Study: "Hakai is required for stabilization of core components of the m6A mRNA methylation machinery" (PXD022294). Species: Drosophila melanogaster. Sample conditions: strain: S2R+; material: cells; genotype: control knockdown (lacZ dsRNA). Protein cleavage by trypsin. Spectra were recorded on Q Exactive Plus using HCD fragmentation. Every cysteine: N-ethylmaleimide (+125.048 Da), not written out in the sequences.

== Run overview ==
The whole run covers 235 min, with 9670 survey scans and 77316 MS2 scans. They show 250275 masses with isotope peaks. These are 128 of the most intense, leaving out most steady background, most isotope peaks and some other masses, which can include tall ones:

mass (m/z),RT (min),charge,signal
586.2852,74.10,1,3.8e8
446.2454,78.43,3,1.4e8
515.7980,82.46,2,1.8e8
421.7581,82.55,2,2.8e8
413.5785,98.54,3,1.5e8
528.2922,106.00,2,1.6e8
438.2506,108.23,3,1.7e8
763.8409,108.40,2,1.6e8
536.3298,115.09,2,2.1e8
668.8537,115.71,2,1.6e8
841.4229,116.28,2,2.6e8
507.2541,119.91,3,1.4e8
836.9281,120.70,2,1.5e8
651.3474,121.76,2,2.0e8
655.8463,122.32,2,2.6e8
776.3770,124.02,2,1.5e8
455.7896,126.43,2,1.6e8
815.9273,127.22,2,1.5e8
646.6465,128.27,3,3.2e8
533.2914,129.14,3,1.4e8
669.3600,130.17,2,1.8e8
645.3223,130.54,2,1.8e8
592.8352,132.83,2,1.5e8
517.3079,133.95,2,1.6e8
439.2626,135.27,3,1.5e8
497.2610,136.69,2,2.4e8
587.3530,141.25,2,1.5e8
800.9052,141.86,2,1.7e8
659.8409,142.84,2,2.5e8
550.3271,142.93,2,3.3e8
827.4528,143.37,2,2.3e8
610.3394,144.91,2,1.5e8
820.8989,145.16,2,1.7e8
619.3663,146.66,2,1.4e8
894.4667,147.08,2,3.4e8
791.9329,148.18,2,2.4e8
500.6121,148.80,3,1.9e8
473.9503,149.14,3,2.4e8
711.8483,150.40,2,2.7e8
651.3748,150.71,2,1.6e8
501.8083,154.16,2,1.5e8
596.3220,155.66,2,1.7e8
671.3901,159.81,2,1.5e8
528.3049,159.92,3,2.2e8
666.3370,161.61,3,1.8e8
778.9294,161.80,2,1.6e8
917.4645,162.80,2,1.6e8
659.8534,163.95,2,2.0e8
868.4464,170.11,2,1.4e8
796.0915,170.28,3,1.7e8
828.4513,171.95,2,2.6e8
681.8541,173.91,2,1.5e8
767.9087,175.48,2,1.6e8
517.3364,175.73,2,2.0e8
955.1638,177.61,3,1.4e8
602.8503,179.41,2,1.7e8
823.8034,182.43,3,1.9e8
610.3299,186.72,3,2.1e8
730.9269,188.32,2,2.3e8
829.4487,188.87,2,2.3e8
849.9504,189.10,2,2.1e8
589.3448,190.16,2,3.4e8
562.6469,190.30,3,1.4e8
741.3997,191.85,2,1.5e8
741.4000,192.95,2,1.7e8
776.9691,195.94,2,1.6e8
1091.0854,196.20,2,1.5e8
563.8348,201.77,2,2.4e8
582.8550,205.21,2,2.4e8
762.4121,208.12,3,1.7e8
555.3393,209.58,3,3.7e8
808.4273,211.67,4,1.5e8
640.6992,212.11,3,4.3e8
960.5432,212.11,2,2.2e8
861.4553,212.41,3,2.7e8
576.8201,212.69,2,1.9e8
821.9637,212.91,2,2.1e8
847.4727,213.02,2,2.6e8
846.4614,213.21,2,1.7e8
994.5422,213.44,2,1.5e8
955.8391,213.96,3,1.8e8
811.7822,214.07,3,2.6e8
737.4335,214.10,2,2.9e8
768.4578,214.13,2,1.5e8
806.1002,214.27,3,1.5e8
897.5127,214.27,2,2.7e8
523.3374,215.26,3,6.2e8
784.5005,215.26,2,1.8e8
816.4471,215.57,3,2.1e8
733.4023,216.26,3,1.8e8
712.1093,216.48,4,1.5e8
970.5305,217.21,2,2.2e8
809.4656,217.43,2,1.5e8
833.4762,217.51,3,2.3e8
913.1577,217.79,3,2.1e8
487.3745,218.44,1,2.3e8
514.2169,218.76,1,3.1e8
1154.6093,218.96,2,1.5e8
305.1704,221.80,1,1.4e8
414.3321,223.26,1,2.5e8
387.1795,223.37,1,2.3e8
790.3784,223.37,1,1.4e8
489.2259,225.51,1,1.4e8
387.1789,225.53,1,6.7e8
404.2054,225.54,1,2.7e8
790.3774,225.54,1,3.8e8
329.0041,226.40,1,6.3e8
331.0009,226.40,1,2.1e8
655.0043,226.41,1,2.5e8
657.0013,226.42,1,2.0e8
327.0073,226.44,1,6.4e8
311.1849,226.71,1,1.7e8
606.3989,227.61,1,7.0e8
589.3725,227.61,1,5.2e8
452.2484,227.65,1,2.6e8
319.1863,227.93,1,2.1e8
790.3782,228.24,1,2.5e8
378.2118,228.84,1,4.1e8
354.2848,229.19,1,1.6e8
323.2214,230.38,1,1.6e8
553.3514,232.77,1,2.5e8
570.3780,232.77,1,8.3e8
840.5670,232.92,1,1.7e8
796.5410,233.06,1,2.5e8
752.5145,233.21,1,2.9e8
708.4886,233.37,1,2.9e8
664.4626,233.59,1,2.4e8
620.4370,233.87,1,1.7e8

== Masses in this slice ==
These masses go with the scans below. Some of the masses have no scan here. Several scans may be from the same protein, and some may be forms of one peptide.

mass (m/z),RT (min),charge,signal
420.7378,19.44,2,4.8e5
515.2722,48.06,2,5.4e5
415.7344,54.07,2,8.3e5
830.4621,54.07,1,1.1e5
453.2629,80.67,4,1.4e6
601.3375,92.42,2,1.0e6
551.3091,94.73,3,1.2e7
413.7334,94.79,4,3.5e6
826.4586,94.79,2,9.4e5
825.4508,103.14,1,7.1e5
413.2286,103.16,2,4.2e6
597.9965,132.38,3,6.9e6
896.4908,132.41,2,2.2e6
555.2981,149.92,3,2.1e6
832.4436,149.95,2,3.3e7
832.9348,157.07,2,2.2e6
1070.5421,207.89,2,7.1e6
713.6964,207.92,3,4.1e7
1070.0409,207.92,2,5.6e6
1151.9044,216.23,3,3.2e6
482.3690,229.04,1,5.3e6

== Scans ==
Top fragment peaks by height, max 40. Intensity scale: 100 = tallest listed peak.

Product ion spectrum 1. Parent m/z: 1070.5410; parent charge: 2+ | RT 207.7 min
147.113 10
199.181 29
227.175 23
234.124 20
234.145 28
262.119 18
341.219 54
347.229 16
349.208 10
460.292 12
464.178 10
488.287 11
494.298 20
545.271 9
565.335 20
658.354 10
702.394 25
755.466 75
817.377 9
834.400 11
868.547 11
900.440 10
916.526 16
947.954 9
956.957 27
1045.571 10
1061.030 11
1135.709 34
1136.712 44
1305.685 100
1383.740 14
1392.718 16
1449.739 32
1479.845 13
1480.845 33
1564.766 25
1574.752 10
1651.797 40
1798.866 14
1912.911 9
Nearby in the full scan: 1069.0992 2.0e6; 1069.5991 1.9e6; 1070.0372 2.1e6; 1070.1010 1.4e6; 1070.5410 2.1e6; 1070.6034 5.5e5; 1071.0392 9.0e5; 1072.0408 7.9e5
Best match: LINFSDGSPYETLHAFISK as its M+1 isotope 0.99
Protein: Dynein heavy chain, cytoplasmic (Dhc64C, P37276)
Fragment matches: 147.113 -> y1+; 199.181 -> a2+; 227.175 -> b2+; 234.124 -> int. NF-CO; 234.145 -> y2+; 262.119 -> int. NF; 341.219 -> b3+; 347.229 -> y3+; 460.292 -> a4+; 464.178 -> int. NFSD; 488.287 -> b4+; 494.298 -> y4+; 565.335 -> y5+; 702.394 -> y6+; 817.377 -> b8-NH3+; 834.400 -> b8+; 916.526 -> y8+; 947.954 -> y17-H2O++; 956.957 -> y17++; 1045.571 -> y9+; 1061.030 -> prec-H2O++; 1305.685 -> y11+; 1392.718 -> y12+; 1449.739 -> y13+; 1564.766 -> y14+; 1574.752 -> b14+; 1651.797 -> y15+; 1798.866 -> y16+; 1912.911 -> y17+

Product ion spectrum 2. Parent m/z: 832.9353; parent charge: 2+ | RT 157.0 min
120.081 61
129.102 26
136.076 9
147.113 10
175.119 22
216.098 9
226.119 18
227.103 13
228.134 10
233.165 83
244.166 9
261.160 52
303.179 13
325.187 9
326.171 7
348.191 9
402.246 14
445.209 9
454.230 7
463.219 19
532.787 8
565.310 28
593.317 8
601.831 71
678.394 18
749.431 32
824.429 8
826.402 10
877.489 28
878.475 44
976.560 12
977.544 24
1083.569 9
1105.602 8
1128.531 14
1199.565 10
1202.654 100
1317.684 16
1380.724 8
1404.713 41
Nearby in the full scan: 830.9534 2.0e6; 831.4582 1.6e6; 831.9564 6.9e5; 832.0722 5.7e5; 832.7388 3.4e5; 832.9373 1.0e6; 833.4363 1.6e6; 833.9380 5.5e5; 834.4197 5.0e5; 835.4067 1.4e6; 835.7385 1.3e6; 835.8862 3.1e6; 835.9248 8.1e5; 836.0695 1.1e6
Best match: FLSDPQVQ(deam)ALYVQR 0.70; else FLSDPQ(deam)VQALYVQR 0.25
The peaks do not settle the modification site.
Protein: Dynein heavy chain, cytoplasmic (Dhc64C, P37276)
Fragment matches, taking the likeliest candidate: 120.081 -> imm(F); 136.076 -> imm(Y); 175.119 -> y1+; 226.119 -> int. PQ; 228.134 -> int. QV; 233.165 -> a2+; 261.160 -> b2+; 303.179 -> y2+; 325.187 -> int. PQV; 348.191 -> b3+; 402.246 -> y3+; 445.209 -> b4-H2O+; 454.230 -> int. PQVQ(deam); 463.219 -> b4+; 565.310 -> y4+; 593.317 -> y10-NH3++; 601.831 -> y10++; 678.394 -> y5+; 749.431 -> y6+; 824.429 -> prec-NH3++; 878.475 -> y7+; 977.544 -> y8+; 1105.602 -> y9+; 1202.654 -> y10+; 1317.684 -> y11+; 1404.713 -> y12+

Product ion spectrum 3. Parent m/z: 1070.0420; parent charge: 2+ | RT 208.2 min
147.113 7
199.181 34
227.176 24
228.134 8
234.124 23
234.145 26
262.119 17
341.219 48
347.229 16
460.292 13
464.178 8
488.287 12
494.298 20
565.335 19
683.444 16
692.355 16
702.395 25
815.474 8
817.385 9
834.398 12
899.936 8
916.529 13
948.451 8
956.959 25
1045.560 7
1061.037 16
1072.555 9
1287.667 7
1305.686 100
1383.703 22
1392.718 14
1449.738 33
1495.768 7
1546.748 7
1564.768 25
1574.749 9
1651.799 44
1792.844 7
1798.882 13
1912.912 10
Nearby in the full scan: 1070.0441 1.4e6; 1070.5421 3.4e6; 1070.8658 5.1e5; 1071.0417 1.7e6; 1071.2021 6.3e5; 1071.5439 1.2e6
Best match: LINFSDGSPYETLHAFISK 0.99
Protein: Dynein heavy chain, cytoplasmic (Dhc64C, P37276)
Fragment matches: 147.113 -> y1+; 199.181 -> a2+; 227.176 -> b2+; 228.134 -> int. IN; 234.124 -> int. NF-CO; 234.145 -> y2+; 262.119 -> int. NF; 341.219 -> b3+; 347.229 -> y3+; 460.292 -> a4+; 464.178 -> int. NFSD; 488.287 -> b4+; 494.298 -> y4+; 565.335 -> y5+; 702.395 -> y6+; 815.474 -> y7+; 834.398 -> b8+; 899.936 -> y16++; 916.529 -> y8+; 948.451 -> y17-NH3++; 956.959 -> y17++; 1045.560 -> y9+; 1061.037 -> prec-H2O++; 1287.667 -> y11-H2O+; 1305.686 -> y11+; 1392.718 -> y12+; 1449.738 -> y13+; 1546.748 -> y14-H2O+; 1564.768 -> y14+; 1574.749 -> b14+; 1651.799 -> y15+; 1792.844 -> b16+; 1798.882 -> y16+; 1912.912 -> y17+

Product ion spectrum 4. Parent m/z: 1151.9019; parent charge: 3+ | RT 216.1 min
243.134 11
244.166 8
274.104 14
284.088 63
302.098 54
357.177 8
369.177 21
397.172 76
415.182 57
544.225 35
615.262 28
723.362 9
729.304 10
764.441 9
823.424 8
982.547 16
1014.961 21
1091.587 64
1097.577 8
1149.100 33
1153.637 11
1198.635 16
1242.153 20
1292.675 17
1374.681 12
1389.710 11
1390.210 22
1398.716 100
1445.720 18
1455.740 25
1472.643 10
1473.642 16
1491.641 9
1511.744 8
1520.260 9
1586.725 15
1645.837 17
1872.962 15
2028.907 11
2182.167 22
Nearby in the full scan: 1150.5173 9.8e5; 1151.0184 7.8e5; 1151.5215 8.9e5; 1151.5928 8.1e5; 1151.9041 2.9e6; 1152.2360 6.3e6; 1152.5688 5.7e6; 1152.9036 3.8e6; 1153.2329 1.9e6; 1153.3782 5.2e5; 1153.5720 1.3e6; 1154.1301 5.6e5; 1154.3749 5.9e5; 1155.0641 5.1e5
Best match: (ac)-GDSLENPDTSVDPIVNLSIANYDAFANYLRK 0.99
Protein: Dynein heavy chain, cytoplasmic (Dhc64C, P37276)
Fragment matches: 243.134 -> int. LE; 274.104 -> a3+; 284.088 -> b3-H2O+; 302.098 -> b3+; 357.177 -> int. LEN; 397.172 -> b4-H2O+; 415.182 -> b4+; 544.225 -> b5+; 615.262 -> int. PDTSVD; 723.362 -> y12++; 764.441 -> y6+; 823.424 -> y14++; 982.547 -> y8+; 1091.587 -> y19++; 1097.577 -> y9+; 1149.100 -> y20++; 1198.635 -> y21++; 1242.153 -> y22++; 1292.675 -> y23++; 1374.681 -> y11+; 1389.710 -> y25-H2O++; 1390.210 -> y25-NH3++; 1398.716 -> y25++; 1445.720 -> y12+; 1455.740 -> y26++; 1511.744 -> y27-NH3++; 1520.260 -> y27++; 1645.837 -> y14+; 1872.962 -> y16+; 2182.167 -> y19+

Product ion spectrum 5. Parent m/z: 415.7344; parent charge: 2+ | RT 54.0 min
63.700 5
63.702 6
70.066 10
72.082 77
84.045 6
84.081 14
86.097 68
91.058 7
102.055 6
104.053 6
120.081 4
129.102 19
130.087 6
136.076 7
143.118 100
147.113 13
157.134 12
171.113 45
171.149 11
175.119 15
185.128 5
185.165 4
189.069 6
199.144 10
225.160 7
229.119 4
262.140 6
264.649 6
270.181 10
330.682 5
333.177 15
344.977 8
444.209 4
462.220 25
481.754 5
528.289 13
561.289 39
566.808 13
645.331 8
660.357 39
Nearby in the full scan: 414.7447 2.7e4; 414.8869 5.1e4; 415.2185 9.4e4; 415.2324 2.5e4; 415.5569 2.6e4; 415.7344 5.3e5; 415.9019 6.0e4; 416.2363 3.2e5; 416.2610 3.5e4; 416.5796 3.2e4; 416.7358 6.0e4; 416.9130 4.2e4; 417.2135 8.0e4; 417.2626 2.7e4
Best match: GLVVEADK 0.99
Protein: Dynein heavy chain, cytoplasmic (Dhc64C, P37276)
Fragment matches: 72.082 -> imm(V); 84.045 -> imm(E-H2O); 84.081 -> imm(K-NH3); 86.097 -> imm(L/I); 102.055 -> imm(E); 129.102 -> y1-H2O+; 130.087 -> y1-NH3+; 143.118 -> a2+; 147.113 -> y1+; 171.113 -> b2+; 171.149 -> int. VV-CO; 199.144 -> int. VV; 229.119 -> int. VE; 262.140 -> y2+; 270.181 -> b3+; 330.682 -> y6++; 333.177 -> y3+; 444.209 -> y4-H2O+; 462.220 -> y4+; 561.289 -> y5+; 660.357 -> y6+

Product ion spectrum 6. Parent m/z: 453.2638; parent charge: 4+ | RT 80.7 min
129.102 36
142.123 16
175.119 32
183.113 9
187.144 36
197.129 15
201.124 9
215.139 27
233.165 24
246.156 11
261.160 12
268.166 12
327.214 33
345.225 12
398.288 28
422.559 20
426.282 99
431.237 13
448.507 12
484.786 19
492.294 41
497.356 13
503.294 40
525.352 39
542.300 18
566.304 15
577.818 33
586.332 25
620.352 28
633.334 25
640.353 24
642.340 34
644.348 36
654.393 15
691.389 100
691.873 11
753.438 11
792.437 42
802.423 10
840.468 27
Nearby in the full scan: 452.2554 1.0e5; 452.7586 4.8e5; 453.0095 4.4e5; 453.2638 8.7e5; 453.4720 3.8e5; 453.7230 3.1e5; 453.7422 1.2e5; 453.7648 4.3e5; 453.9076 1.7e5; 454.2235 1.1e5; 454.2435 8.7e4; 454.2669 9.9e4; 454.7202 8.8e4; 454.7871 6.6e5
Best match: RGLVVEADKSIHSQLR as its M+2 isotope 0.90
Protein: Dynein heavy chain, cytoplasmic (Dhc64C, P37276)
Fragment matches: 175.119 -> y1+; 183.113 -> int. SI-H2O; 201.124 -> int. SI; 327.214 -> b3+; 398.288 -> a4+; 426.282 -> b4+; 448.507 -> prec-NH3++++; 497.356 -> a5+; 503.294 -> y4+; 525.352 -> b5+; 542.300 -> y9++; 577.818 -> y10++; 633.334 -> y11-H2O++; 640.353 -> y5+; 642.340 -> y11++; 654.393 -> b6+; 691.873 -> y12++; 753.438 -> y6+

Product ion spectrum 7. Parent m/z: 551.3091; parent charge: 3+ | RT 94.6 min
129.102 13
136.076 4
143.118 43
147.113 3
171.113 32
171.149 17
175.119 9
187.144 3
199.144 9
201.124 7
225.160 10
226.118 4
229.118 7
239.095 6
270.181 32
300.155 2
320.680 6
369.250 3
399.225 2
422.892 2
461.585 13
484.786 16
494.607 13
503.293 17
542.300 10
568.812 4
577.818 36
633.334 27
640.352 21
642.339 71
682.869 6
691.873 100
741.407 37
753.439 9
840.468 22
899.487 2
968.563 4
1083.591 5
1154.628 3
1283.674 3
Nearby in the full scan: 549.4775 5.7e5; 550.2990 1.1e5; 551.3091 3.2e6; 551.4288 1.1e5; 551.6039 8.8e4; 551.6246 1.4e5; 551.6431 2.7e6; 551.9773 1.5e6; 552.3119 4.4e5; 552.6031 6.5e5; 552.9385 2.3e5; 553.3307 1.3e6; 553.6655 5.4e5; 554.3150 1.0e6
Relative to scan 5, this peptide measures about 821.45 Da heavier. Recurring here: scan 5's b2+ and b3+. Shifted by that mass, divided by the ion's charge: scan 5's y1+ to 968.563 (y8+ here), y2+ to 1083.591 (y9+ here), y3+ to 1154.628 (y10+ here), y4+ to 1283.674 (y11+ here), y6++ to 741.407 (y13++ here).
Best match: GLVVEADKSIHSQLR 0.99
Protein: Dynein heavy chain, cytoplasmic (Dhc64C, P37276)
Fragment matches: 143.118 -> a2+; 171.113 -> b2+; 171.149 -> int. VV-CO; 175.119 -> y1+; 199.144 -> int. VV; 201.124 -> int. SI; 229.118 -> int. VE; 270.181 -> b3+; 300.155 -> int. VEA; 320.680 -> y5++; 369.250 -> b4+; 399.225 -> int. VVEA; 461.585 -> y12+++; 484.786 -> y8++; 494.607 -> y13+++; 503.293 -> y4+; 542.300 -> y9++; 568.812 -> y10-H2O++; 577.818 -> y10++; 633.334 -> y11-H2O++; 640.352 -> y5+; 642.339 -> y11++; 682.869 -> b13++; 691.873 -> y12++; 741.407 -> y13++; 753.439 -> y6+; 840.468 -> y7+; 899.487 -> b9+; 968.563 -> y8+; 1083.591 -> y9+; 1154.628 -> y10+; 1283.674 -> y11+

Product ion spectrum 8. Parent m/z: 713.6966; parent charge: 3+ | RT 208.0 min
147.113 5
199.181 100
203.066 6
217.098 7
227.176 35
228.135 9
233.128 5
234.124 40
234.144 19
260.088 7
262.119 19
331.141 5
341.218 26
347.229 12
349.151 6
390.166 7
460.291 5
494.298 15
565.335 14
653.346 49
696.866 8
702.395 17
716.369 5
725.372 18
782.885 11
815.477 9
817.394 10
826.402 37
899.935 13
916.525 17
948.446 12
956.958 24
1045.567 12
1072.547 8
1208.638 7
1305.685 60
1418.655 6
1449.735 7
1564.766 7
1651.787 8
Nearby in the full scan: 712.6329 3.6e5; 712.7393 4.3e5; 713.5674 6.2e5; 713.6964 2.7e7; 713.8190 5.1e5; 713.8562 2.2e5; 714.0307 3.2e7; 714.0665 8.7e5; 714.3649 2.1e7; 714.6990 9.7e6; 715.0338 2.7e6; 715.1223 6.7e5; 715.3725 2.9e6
Same neutral mass as scan 3, at another charge and at about the same time. Shared peaks include that scan's y8+, y9+, y11+, y13+, y14+, y15+, y16++ and y17++.
Best match: LINFSDGSPYETLHAFISK 0.99
Protein: Dynein heavy chain, cytoplasmic (Dhc64C, P37276)
Fragment matches: 147.113 -> y1+; 199.181 -> a2+; 203.066 -> int. SD; 227.176 -> b2+; 228.135 -> int. IN; 234.124 -> int. NF-CO; 234.144 -> y2+; 260.088 -> int. SDG; 262.119 -> int. NF; 331.141 -> int. NFS-H2O; 341.218 -> b3+; 347.229 -> y3+; 349.151 -> int. NFS; 390.166 -> int. PYE; 494.298 -> y4+; 565.335 -> y5+; 653.346 -> y11++; 696.866 -> y12++; 702.395 -> y6+; 716.369 -> y13-H2O++; 725.372 -> y13++; 782.885 -> y14++; 815.477 -> y7+; 817.394 -> y15-H2O++; 826.402 -> y15++; 899.935 -> y16++; 916.525 -> y8+; 948.446 -> y17-NH3++; 956.958 -> y17++; 1045.567 -> y9+; 1208.638 -> y10+; 1305.685 -> y11+; 1449.735 -> y13+; 1564.766 -> y14+; 1651.787 -> y15+

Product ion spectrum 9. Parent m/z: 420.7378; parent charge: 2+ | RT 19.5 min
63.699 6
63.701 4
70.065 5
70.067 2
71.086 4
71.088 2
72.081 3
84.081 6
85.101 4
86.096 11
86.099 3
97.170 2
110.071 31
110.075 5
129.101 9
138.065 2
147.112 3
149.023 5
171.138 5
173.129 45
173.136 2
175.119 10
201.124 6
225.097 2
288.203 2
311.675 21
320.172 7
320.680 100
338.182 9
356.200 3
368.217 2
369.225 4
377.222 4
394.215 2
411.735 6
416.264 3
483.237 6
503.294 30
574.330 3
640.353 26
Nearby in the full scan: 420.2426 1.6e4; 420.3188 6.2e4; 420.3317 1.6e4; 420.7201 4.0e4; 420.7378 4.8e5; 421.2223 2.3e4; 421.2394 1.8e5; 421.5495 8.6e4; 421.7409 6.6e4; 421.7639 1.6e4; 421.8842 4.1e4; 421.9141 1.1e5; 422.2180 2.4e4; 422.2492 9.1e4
Against scan 7, this peptide measures about 811.44 Da lighter. Shared peaks include that scan's y1+, y4+, y5+ and y5++.
Best match: SIHSQLR 0.99
Protein: Dynein heavy chain, cytoplasmic (Dhc64C, P37276)
Fragment matches: 86.096 -> imm(L/I); 110.071 -> imm(H); 173.129 -> a2+; 175.119 -> y1+; 201.124 -> b2+; 225.097 -> int. HS; 288.203 -> y2+; 311.675 -> y5-H2O++; 320.172 -> b3-H2O+; 320.680 -> y5++; 338.182 -> b3+; 368.217 -> y6-H2O++; 377.222 -> y6++; 411.735 -> prec-H2O++; 416.264 -> y3+; 503.294 -> y4+; 640.353 -> y5+

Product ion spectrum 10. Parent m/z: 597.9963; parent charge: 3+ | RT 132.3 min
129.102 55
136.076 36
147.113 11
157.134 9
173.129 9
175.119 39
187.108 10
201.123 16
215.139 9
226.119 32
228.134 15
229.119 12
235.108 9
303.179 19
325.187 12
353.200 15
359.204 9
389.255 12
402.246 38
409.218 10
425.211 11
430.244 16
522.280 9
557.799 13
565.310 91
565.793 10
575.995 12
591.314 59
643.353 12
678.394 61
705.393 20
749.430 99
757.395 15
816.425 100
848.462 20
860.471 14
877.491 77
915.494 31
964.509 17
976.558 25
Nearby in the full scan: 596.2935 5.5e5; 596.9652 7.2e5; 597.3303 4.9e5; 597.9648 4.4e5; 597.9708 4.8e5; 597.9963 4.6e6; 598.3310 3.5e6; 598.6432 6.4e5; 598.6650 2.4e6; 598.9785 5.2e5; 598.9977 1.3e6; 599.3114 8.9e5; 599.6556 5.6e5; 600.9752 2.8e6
Best match: KFLSDPQVQALYVQR 0.99
Protein: Dynein heavy chain, cytoplasmic (Dhc64C, P37276)
Fragment matches: 136.076 -> imm(Y); 173.129 -> int. LS-CO; 175.119 -> y1+; 201.123 -> int. LS; 226.119 -> int. PQ; 228.134 -> int. QV; 303.179 -> y2+; 325.187 -> int. PQV; 389.255 -> b3+; 402.246 -> y3+; 522.280 -> b9++; 557.799 -> b10++; 565.310 -> y4+; 591.314 -> b5+; 678.394 -> y5+; 749.430 -> y6+; 816.425 -> b7+; 860.471 -> y7-NH3+; 877.491 -> y7+; 915.494 -> b8+; 976.558 -> y8+

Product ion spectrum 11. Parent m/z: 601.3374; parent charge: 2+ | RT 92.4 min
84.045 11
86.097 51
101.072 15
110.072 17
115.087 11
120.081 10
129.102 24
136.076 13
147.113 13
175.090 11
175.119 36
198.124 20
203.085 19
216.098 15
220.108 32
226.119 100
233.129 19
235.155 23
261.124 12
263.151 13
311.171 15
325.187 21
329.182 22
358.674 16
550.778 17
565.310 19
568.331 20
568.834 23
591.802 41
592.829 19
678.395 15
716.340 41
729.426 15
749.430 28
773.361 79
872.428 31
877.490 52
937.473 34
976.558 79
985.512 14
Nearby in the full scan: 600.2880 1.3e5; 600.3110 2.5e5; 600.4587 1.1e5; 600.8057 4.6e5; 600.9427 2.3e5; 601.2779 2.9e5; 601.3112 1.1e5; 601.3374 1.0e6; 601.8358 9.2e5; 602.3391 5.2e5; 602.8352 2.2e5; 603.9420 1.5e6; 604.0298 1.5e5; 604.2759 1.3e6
Compared with scan 10, the neutral mass is about 590.31 Da lighter. Shared peaks include scan 10's y1+, y4+, y5+, y6+, y7+ and y8+. Moved by the same mass: that scan's b7+ to 226.119 (b2+ here), b8+ to 325.187 (b3+ here).
Best match: PQVQALYVQR 0.99
Protein: Dynein heavy chain, cytoplasmic (Dhc64C, P37276)
Fragment matches: 84.045 -> imm(Q-NH3); 86.097 -> imm(L/I); 101.072 -> imm(Q); 136.076 -> imm(Y); 175.119 -> y1+; 198.124 -> a2+; 226.119 -> b2+; 325.187 -> b3+; 565.310 -> y4+; 592.829 -> prec-NH3++; 678.395 -> y5+; 749.430 -> y6+; 877.490 -> y7+; 976.558 -> y8+

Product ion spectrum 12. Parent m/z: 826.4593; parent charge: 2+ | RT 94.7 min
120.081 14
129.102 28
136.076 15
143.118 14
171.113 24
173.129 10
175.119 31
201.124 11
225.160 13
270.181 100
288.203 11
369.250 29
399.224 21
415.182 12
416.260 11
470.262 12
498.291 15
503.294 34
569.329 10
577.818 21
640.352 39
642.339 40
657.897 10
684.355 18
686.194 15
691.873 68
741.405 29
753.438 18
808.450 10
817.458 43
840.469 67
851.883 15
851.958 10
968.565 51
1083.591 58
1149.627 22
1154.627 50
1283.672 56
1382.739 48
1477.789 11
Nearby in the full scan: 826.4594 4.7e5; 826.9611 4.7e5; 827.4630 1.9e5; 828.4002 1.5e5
The same neutral mass as scan 7, in a different charge state and at about the same time. The peaks in common include scan 7's y8+, y9+, y10+, y10++, y11+, y11++, y12++ and y13++.
Best match: GLVVEADKSIHSQLR 0.99
Protein: Dynein heavy chain, cytoplasmic (Dhc64C, P37276)
Fragment matches: 143.118 -> a2+; 171.113 -> b2+; 173.129 -> int. SI-CO; 175.119 -> y1+; 201.124 -> int. SI; 270.181 -> b3+; 288.203 -> y2+; 369.250 -> b4+; 399.224 -> int. VVEA; 415.182 -> int. VEAD; 416.260 -> y3+; 498.291 -> b5+; 503.294 -> y4+; 569.329 -> b6+; 577.818 -> y10++; 640.352 -> y5+; 642.339 -> y11++; 684.355 -> b7+; 691.873 -> y12++; 741.405 -> y13++; 753.438 -> y6+; 817.458 -> prec-H2O++; 840.469 -> y7+; 968.565 -> y8+; 1083.591 -> y9+; 1149.627 -> b11+; 1154.627 -> y10+; 1283.672 -> y11+; 1382.739 -> y12+; 1477.789 -> b14+

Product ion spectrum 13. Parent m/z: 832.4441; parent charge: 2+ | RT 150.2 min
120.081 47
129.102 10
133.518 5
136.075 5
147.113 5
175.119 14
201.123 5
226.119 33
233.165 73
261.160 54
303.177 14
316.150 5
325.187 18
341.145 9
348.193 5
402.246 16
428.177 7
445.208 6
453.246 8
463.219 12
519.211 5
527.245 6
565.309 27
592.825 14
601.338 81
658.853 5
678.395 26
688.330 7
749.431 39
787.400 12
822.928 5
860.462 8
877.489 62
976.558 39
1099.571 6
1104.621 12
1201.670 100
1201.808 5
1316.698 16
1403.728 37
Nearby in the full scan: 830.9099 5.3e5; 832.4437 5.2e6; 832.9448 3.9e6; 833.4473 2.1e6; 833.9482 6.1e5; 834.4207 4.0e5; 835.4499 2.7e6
Against scan 10, this peptide measures about 128.09 Da lighter. Shared peaks include that scan's y1+, y2+, y3+, y4+, y5+, y6+, y7+ and y8+. Moved by the same mass: scan 10's b3+ to 261.160 (b2+ here), b5+ to 463.219 (b4+ here), b7+ to 688.330 (b6+ here), b8+ to 787.400 (b7+ here).
Best match: FLSDPQVQALYVQR 0.99
Protein: Dynein heavy chain, cytoplasmic (Dhc64C, P37276)
Fragment matches: 120.081 -> imm(F); 136.075 -> imm(Y); 175.119 -> y1+; 201.123 -> int. LS; 226.119 -> int. PQ; 233.165 -> a2+; 261.160 -> b2+; 303.177 -> y2+; 316.150 -> int. LSD; 325.187 -> int. PQV; 341.145 -> int. DPQ; 348.193 -> b3+; 402.246 -> y3+; 428.177 -> int. SDPQ; 445.208 -> b4-H2O+; 453.246 -> int. PQVQ; 463.219 -> b4+; 565.309 -> y4+; 592.825 -> y10-NH3++; 601.338 -> y10++; 658.853 -> y11++; 678.395 -> y5+; 688.330 -> b6+; 749.431 -> y6+; 787.400 -> b7+; 860.462 -> y7-NH3+; 877.489 -> y7+; 976.558 -> y8+; 1099.571 -> b10+; 1104.621 -> y9+; 1201.670 -> y10+; 1316.698 -> y11+; 1403.728 -> y12+

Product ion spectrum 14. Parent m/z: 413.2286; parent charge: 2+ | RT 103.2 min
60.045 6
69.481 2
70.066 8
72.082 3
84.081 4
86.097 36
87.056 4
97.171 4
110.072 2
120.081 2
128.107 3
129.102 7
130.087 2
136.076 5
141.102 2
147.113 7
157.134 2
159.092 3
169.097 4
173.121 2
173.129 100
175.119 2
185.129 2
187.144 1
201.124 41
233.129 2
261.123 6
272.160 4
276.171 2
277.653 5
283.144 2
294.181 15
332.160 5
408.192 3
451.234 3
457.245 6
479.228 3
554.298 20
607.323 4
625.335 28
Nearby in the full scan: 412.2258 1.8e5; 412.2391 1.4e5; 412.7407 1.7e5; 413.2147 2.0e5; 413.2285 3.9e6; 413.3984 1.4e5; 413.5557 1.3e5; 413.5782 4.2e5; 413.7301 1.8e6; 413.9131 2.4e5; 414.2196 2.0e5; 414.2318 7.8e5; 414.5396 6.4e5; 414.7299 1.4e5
Best match: SLAPYFK 0.99
Protein: Dynein heavy chain, cytoplasmic (Dhc64C, P37276)
Fragment matches: 60.045 -> a1+; 70.066 -> imm(P); 84.081 -> imm(K-NH3); 86.097 -> imm(L/I); 120.081 -> imm(F); 129.102 -> y1-H2O+; 130.087 -> y1-NH3+; 136.076 -> imm(Y); 141.102 -> int. AP-CO; 147.113 -> y1+; 157.134 -> int. LA-CO; 169.097 -> int. AP; 173.129 -> a2+; 185.129 -> int. LA; 201.124 -> b2+; 233.129 -> int. PY-CO; 261.123 -> int. PY; 272.160 -> b3+; 276.171 -> y2-H2O+; 277.653 -> y4++; 294.181 -> y2+; 332.160 -> int. APY; 408.192 -> int. PYF; 457.245 -> y3+; 479.228 -> int. APYF; 554.298 -> y4+; 625.335 -> y5+

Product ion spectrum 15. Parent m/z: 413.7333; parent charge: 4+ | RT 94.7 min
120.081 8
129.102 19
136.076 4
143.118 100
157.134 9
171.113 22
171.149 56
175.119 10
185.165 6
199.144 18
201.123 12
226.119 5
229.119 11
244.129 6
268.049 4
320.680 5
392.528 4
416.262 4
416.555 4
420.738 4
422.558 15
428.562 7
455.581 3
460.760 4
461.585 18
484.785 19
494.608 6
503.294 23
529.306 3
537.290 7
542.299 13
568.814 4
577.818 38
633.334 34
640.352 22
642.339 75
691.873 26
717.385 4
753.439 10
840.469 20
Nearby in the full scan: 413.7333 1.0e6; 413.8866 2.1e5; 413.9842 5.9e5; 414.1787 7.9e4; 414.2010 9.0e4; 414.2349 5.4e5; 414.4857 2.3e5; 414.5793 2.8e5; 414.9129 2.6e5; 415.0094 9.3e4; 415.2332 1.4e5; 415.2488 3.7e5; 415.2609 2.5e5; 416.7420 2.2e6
Same neutral mass as scan 12, in a different charge state and at about the same time. Shared peaks include that scan's y3+, y4+, y5+, y6+, y7+, y10++, y11++ and y12++.
Best match: GLVVEADKSIHSQLR 0.99
Protein: Dynein heavy chain, cytoplasmic (Dhc64C, P37276)
Fragment matches: 143.118 -> a2+; 171.113 -> b2+; 171.149 -> int. VV-CO; 175.119 -> y1+; 199.144 -> int. VV; 201.123 -> int. SI; 229.119 -> int. VE; 244.129 -> int. DK; 320.680 -> y5++; 416.262 -> y3+; 420.738 -> y7++; 428.562 -> y11+++; 455.581 -> b13+++; 461.585 -> y12+++; 484.785 -> y8++; 494.608 -> y13+++; 503.294 -> y4+; 542.299 -> y9++; 568.814 -> y10-H2O++; 577.818 -> y10++; 633.334 -> y11-H2O++; 640.352 -> y5+; 642.339 -> y11++; 691.873 -> y12++; 753.439 -> y6+; 840.469 -> y7+

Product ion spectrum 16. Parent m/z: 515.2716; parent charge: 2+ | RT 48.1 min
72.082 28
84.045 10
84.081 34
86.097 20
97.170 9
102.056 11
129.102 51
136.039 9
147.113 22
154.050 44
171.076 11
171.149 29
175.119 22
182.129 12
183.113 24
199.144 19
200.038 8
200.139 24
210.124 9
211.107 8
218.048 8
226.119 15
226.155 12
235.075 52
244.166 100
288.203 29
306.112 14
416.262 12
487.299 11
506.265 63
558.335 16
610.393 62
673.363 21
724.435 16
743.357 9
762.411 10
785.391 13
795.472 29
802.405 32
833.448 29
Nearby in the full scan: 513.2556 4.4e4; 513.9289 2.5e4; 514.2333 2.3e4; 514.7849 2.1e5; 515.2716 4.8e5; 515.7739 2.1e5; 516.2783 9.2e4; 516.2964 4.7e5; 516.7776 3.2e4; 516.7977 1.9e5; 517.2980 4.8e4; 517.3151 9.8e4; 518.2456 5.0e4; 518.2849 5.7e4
Best match: SM(ox)ANPPAVVK 0.60; else QVEDAAQIR 0.20
Another sequence also explains some of the peaks.
Protein: a variant or close relative of Dynein heavy chain, cytoplasmic (Dhc64C, P37276), if the peptide is right
Fragment matches, taking the likeliest candidate: 72.082 -> imm(V); 84.081 -> imm(K-NH3); 129.102 -> y1-H2O+; 147.113 -> y1+; 171.076 -> b2-CH4SO+; 235.075 -> b2+; 306.112 -> b3+; 506.265 -> prec-H2O++; 610.393 -> y6+; 724.435 -> y7+; 795.472 -> y8+

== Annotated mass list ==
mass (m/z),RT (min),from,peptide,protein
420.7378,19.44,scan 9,SIHSQLR,Dhc64C
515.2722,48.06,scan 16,SM(ox)ANPPAVVK (uncertain),"a variant or close relative of Dhc64C, if the peptide is right"
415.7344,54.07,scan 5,GLVVEADK,Dhc64C
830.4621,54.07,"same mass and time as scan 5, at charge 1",GLVVEADK,Dhc64C
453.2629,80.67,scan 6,RGLVVEADKSIHSQLR as its M+2 isotope,Dhc64C
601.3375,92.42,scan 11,PQVQALYVQR,Dhc64C
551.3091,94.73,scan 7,GLVVEADKSIHSQLR,Dhc64C
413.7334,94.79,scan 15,GLVVEADKSIHSQLR,Dhc64C
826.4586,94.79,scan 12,GLVVEADKSIHSQLR,Dhc64C
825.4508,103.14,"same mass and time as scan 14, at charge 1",SLAPYFK,Dhc64C
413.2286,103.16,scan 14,SLAPYFK,Dhc64C
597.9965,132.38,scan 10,KFLSDPQVQALYVQR,Dhc64C
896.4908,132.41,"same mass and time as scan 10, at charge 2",KFLSDPQVQALYVQR,Dhc64C
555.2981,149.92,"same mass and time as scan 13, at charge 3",FLSDPQVQALYVQR,Dhc64C
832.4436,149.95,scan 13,FLSDPQVQALYVQR,Dhc64C
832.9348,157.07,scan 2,FLSDPQVQ(deam)ALYVQR (site uncertain),Dhc64C
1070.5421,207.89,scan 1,LINFSDGSPYETLHAFISK as its M+1 isotope,Dhc64C
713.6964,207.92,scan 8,LINFSDGSPYETLHAFISK,Dhc64C
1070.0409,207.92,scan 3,LINFSDGSPYETLHAFISK,Dhc64C
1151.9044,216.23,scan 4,(ac)-GDSLENPDTSVDPIVNLSIANYDAFANYLRK,Dhc64C
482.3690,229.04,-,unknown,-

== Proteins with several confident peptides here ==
- Scans 1, 2, 3, 4, 5, 6, 7, 8, 9, 10, 11, 12, 13, 14 and 15: 10 peptides of Dynein heavy chain, cytoplasmic (Dhc64C, P37276). These scans cover residues 2-32, 63-77 and 121-162 of its 4639 residues. Scan 16 may belong here too.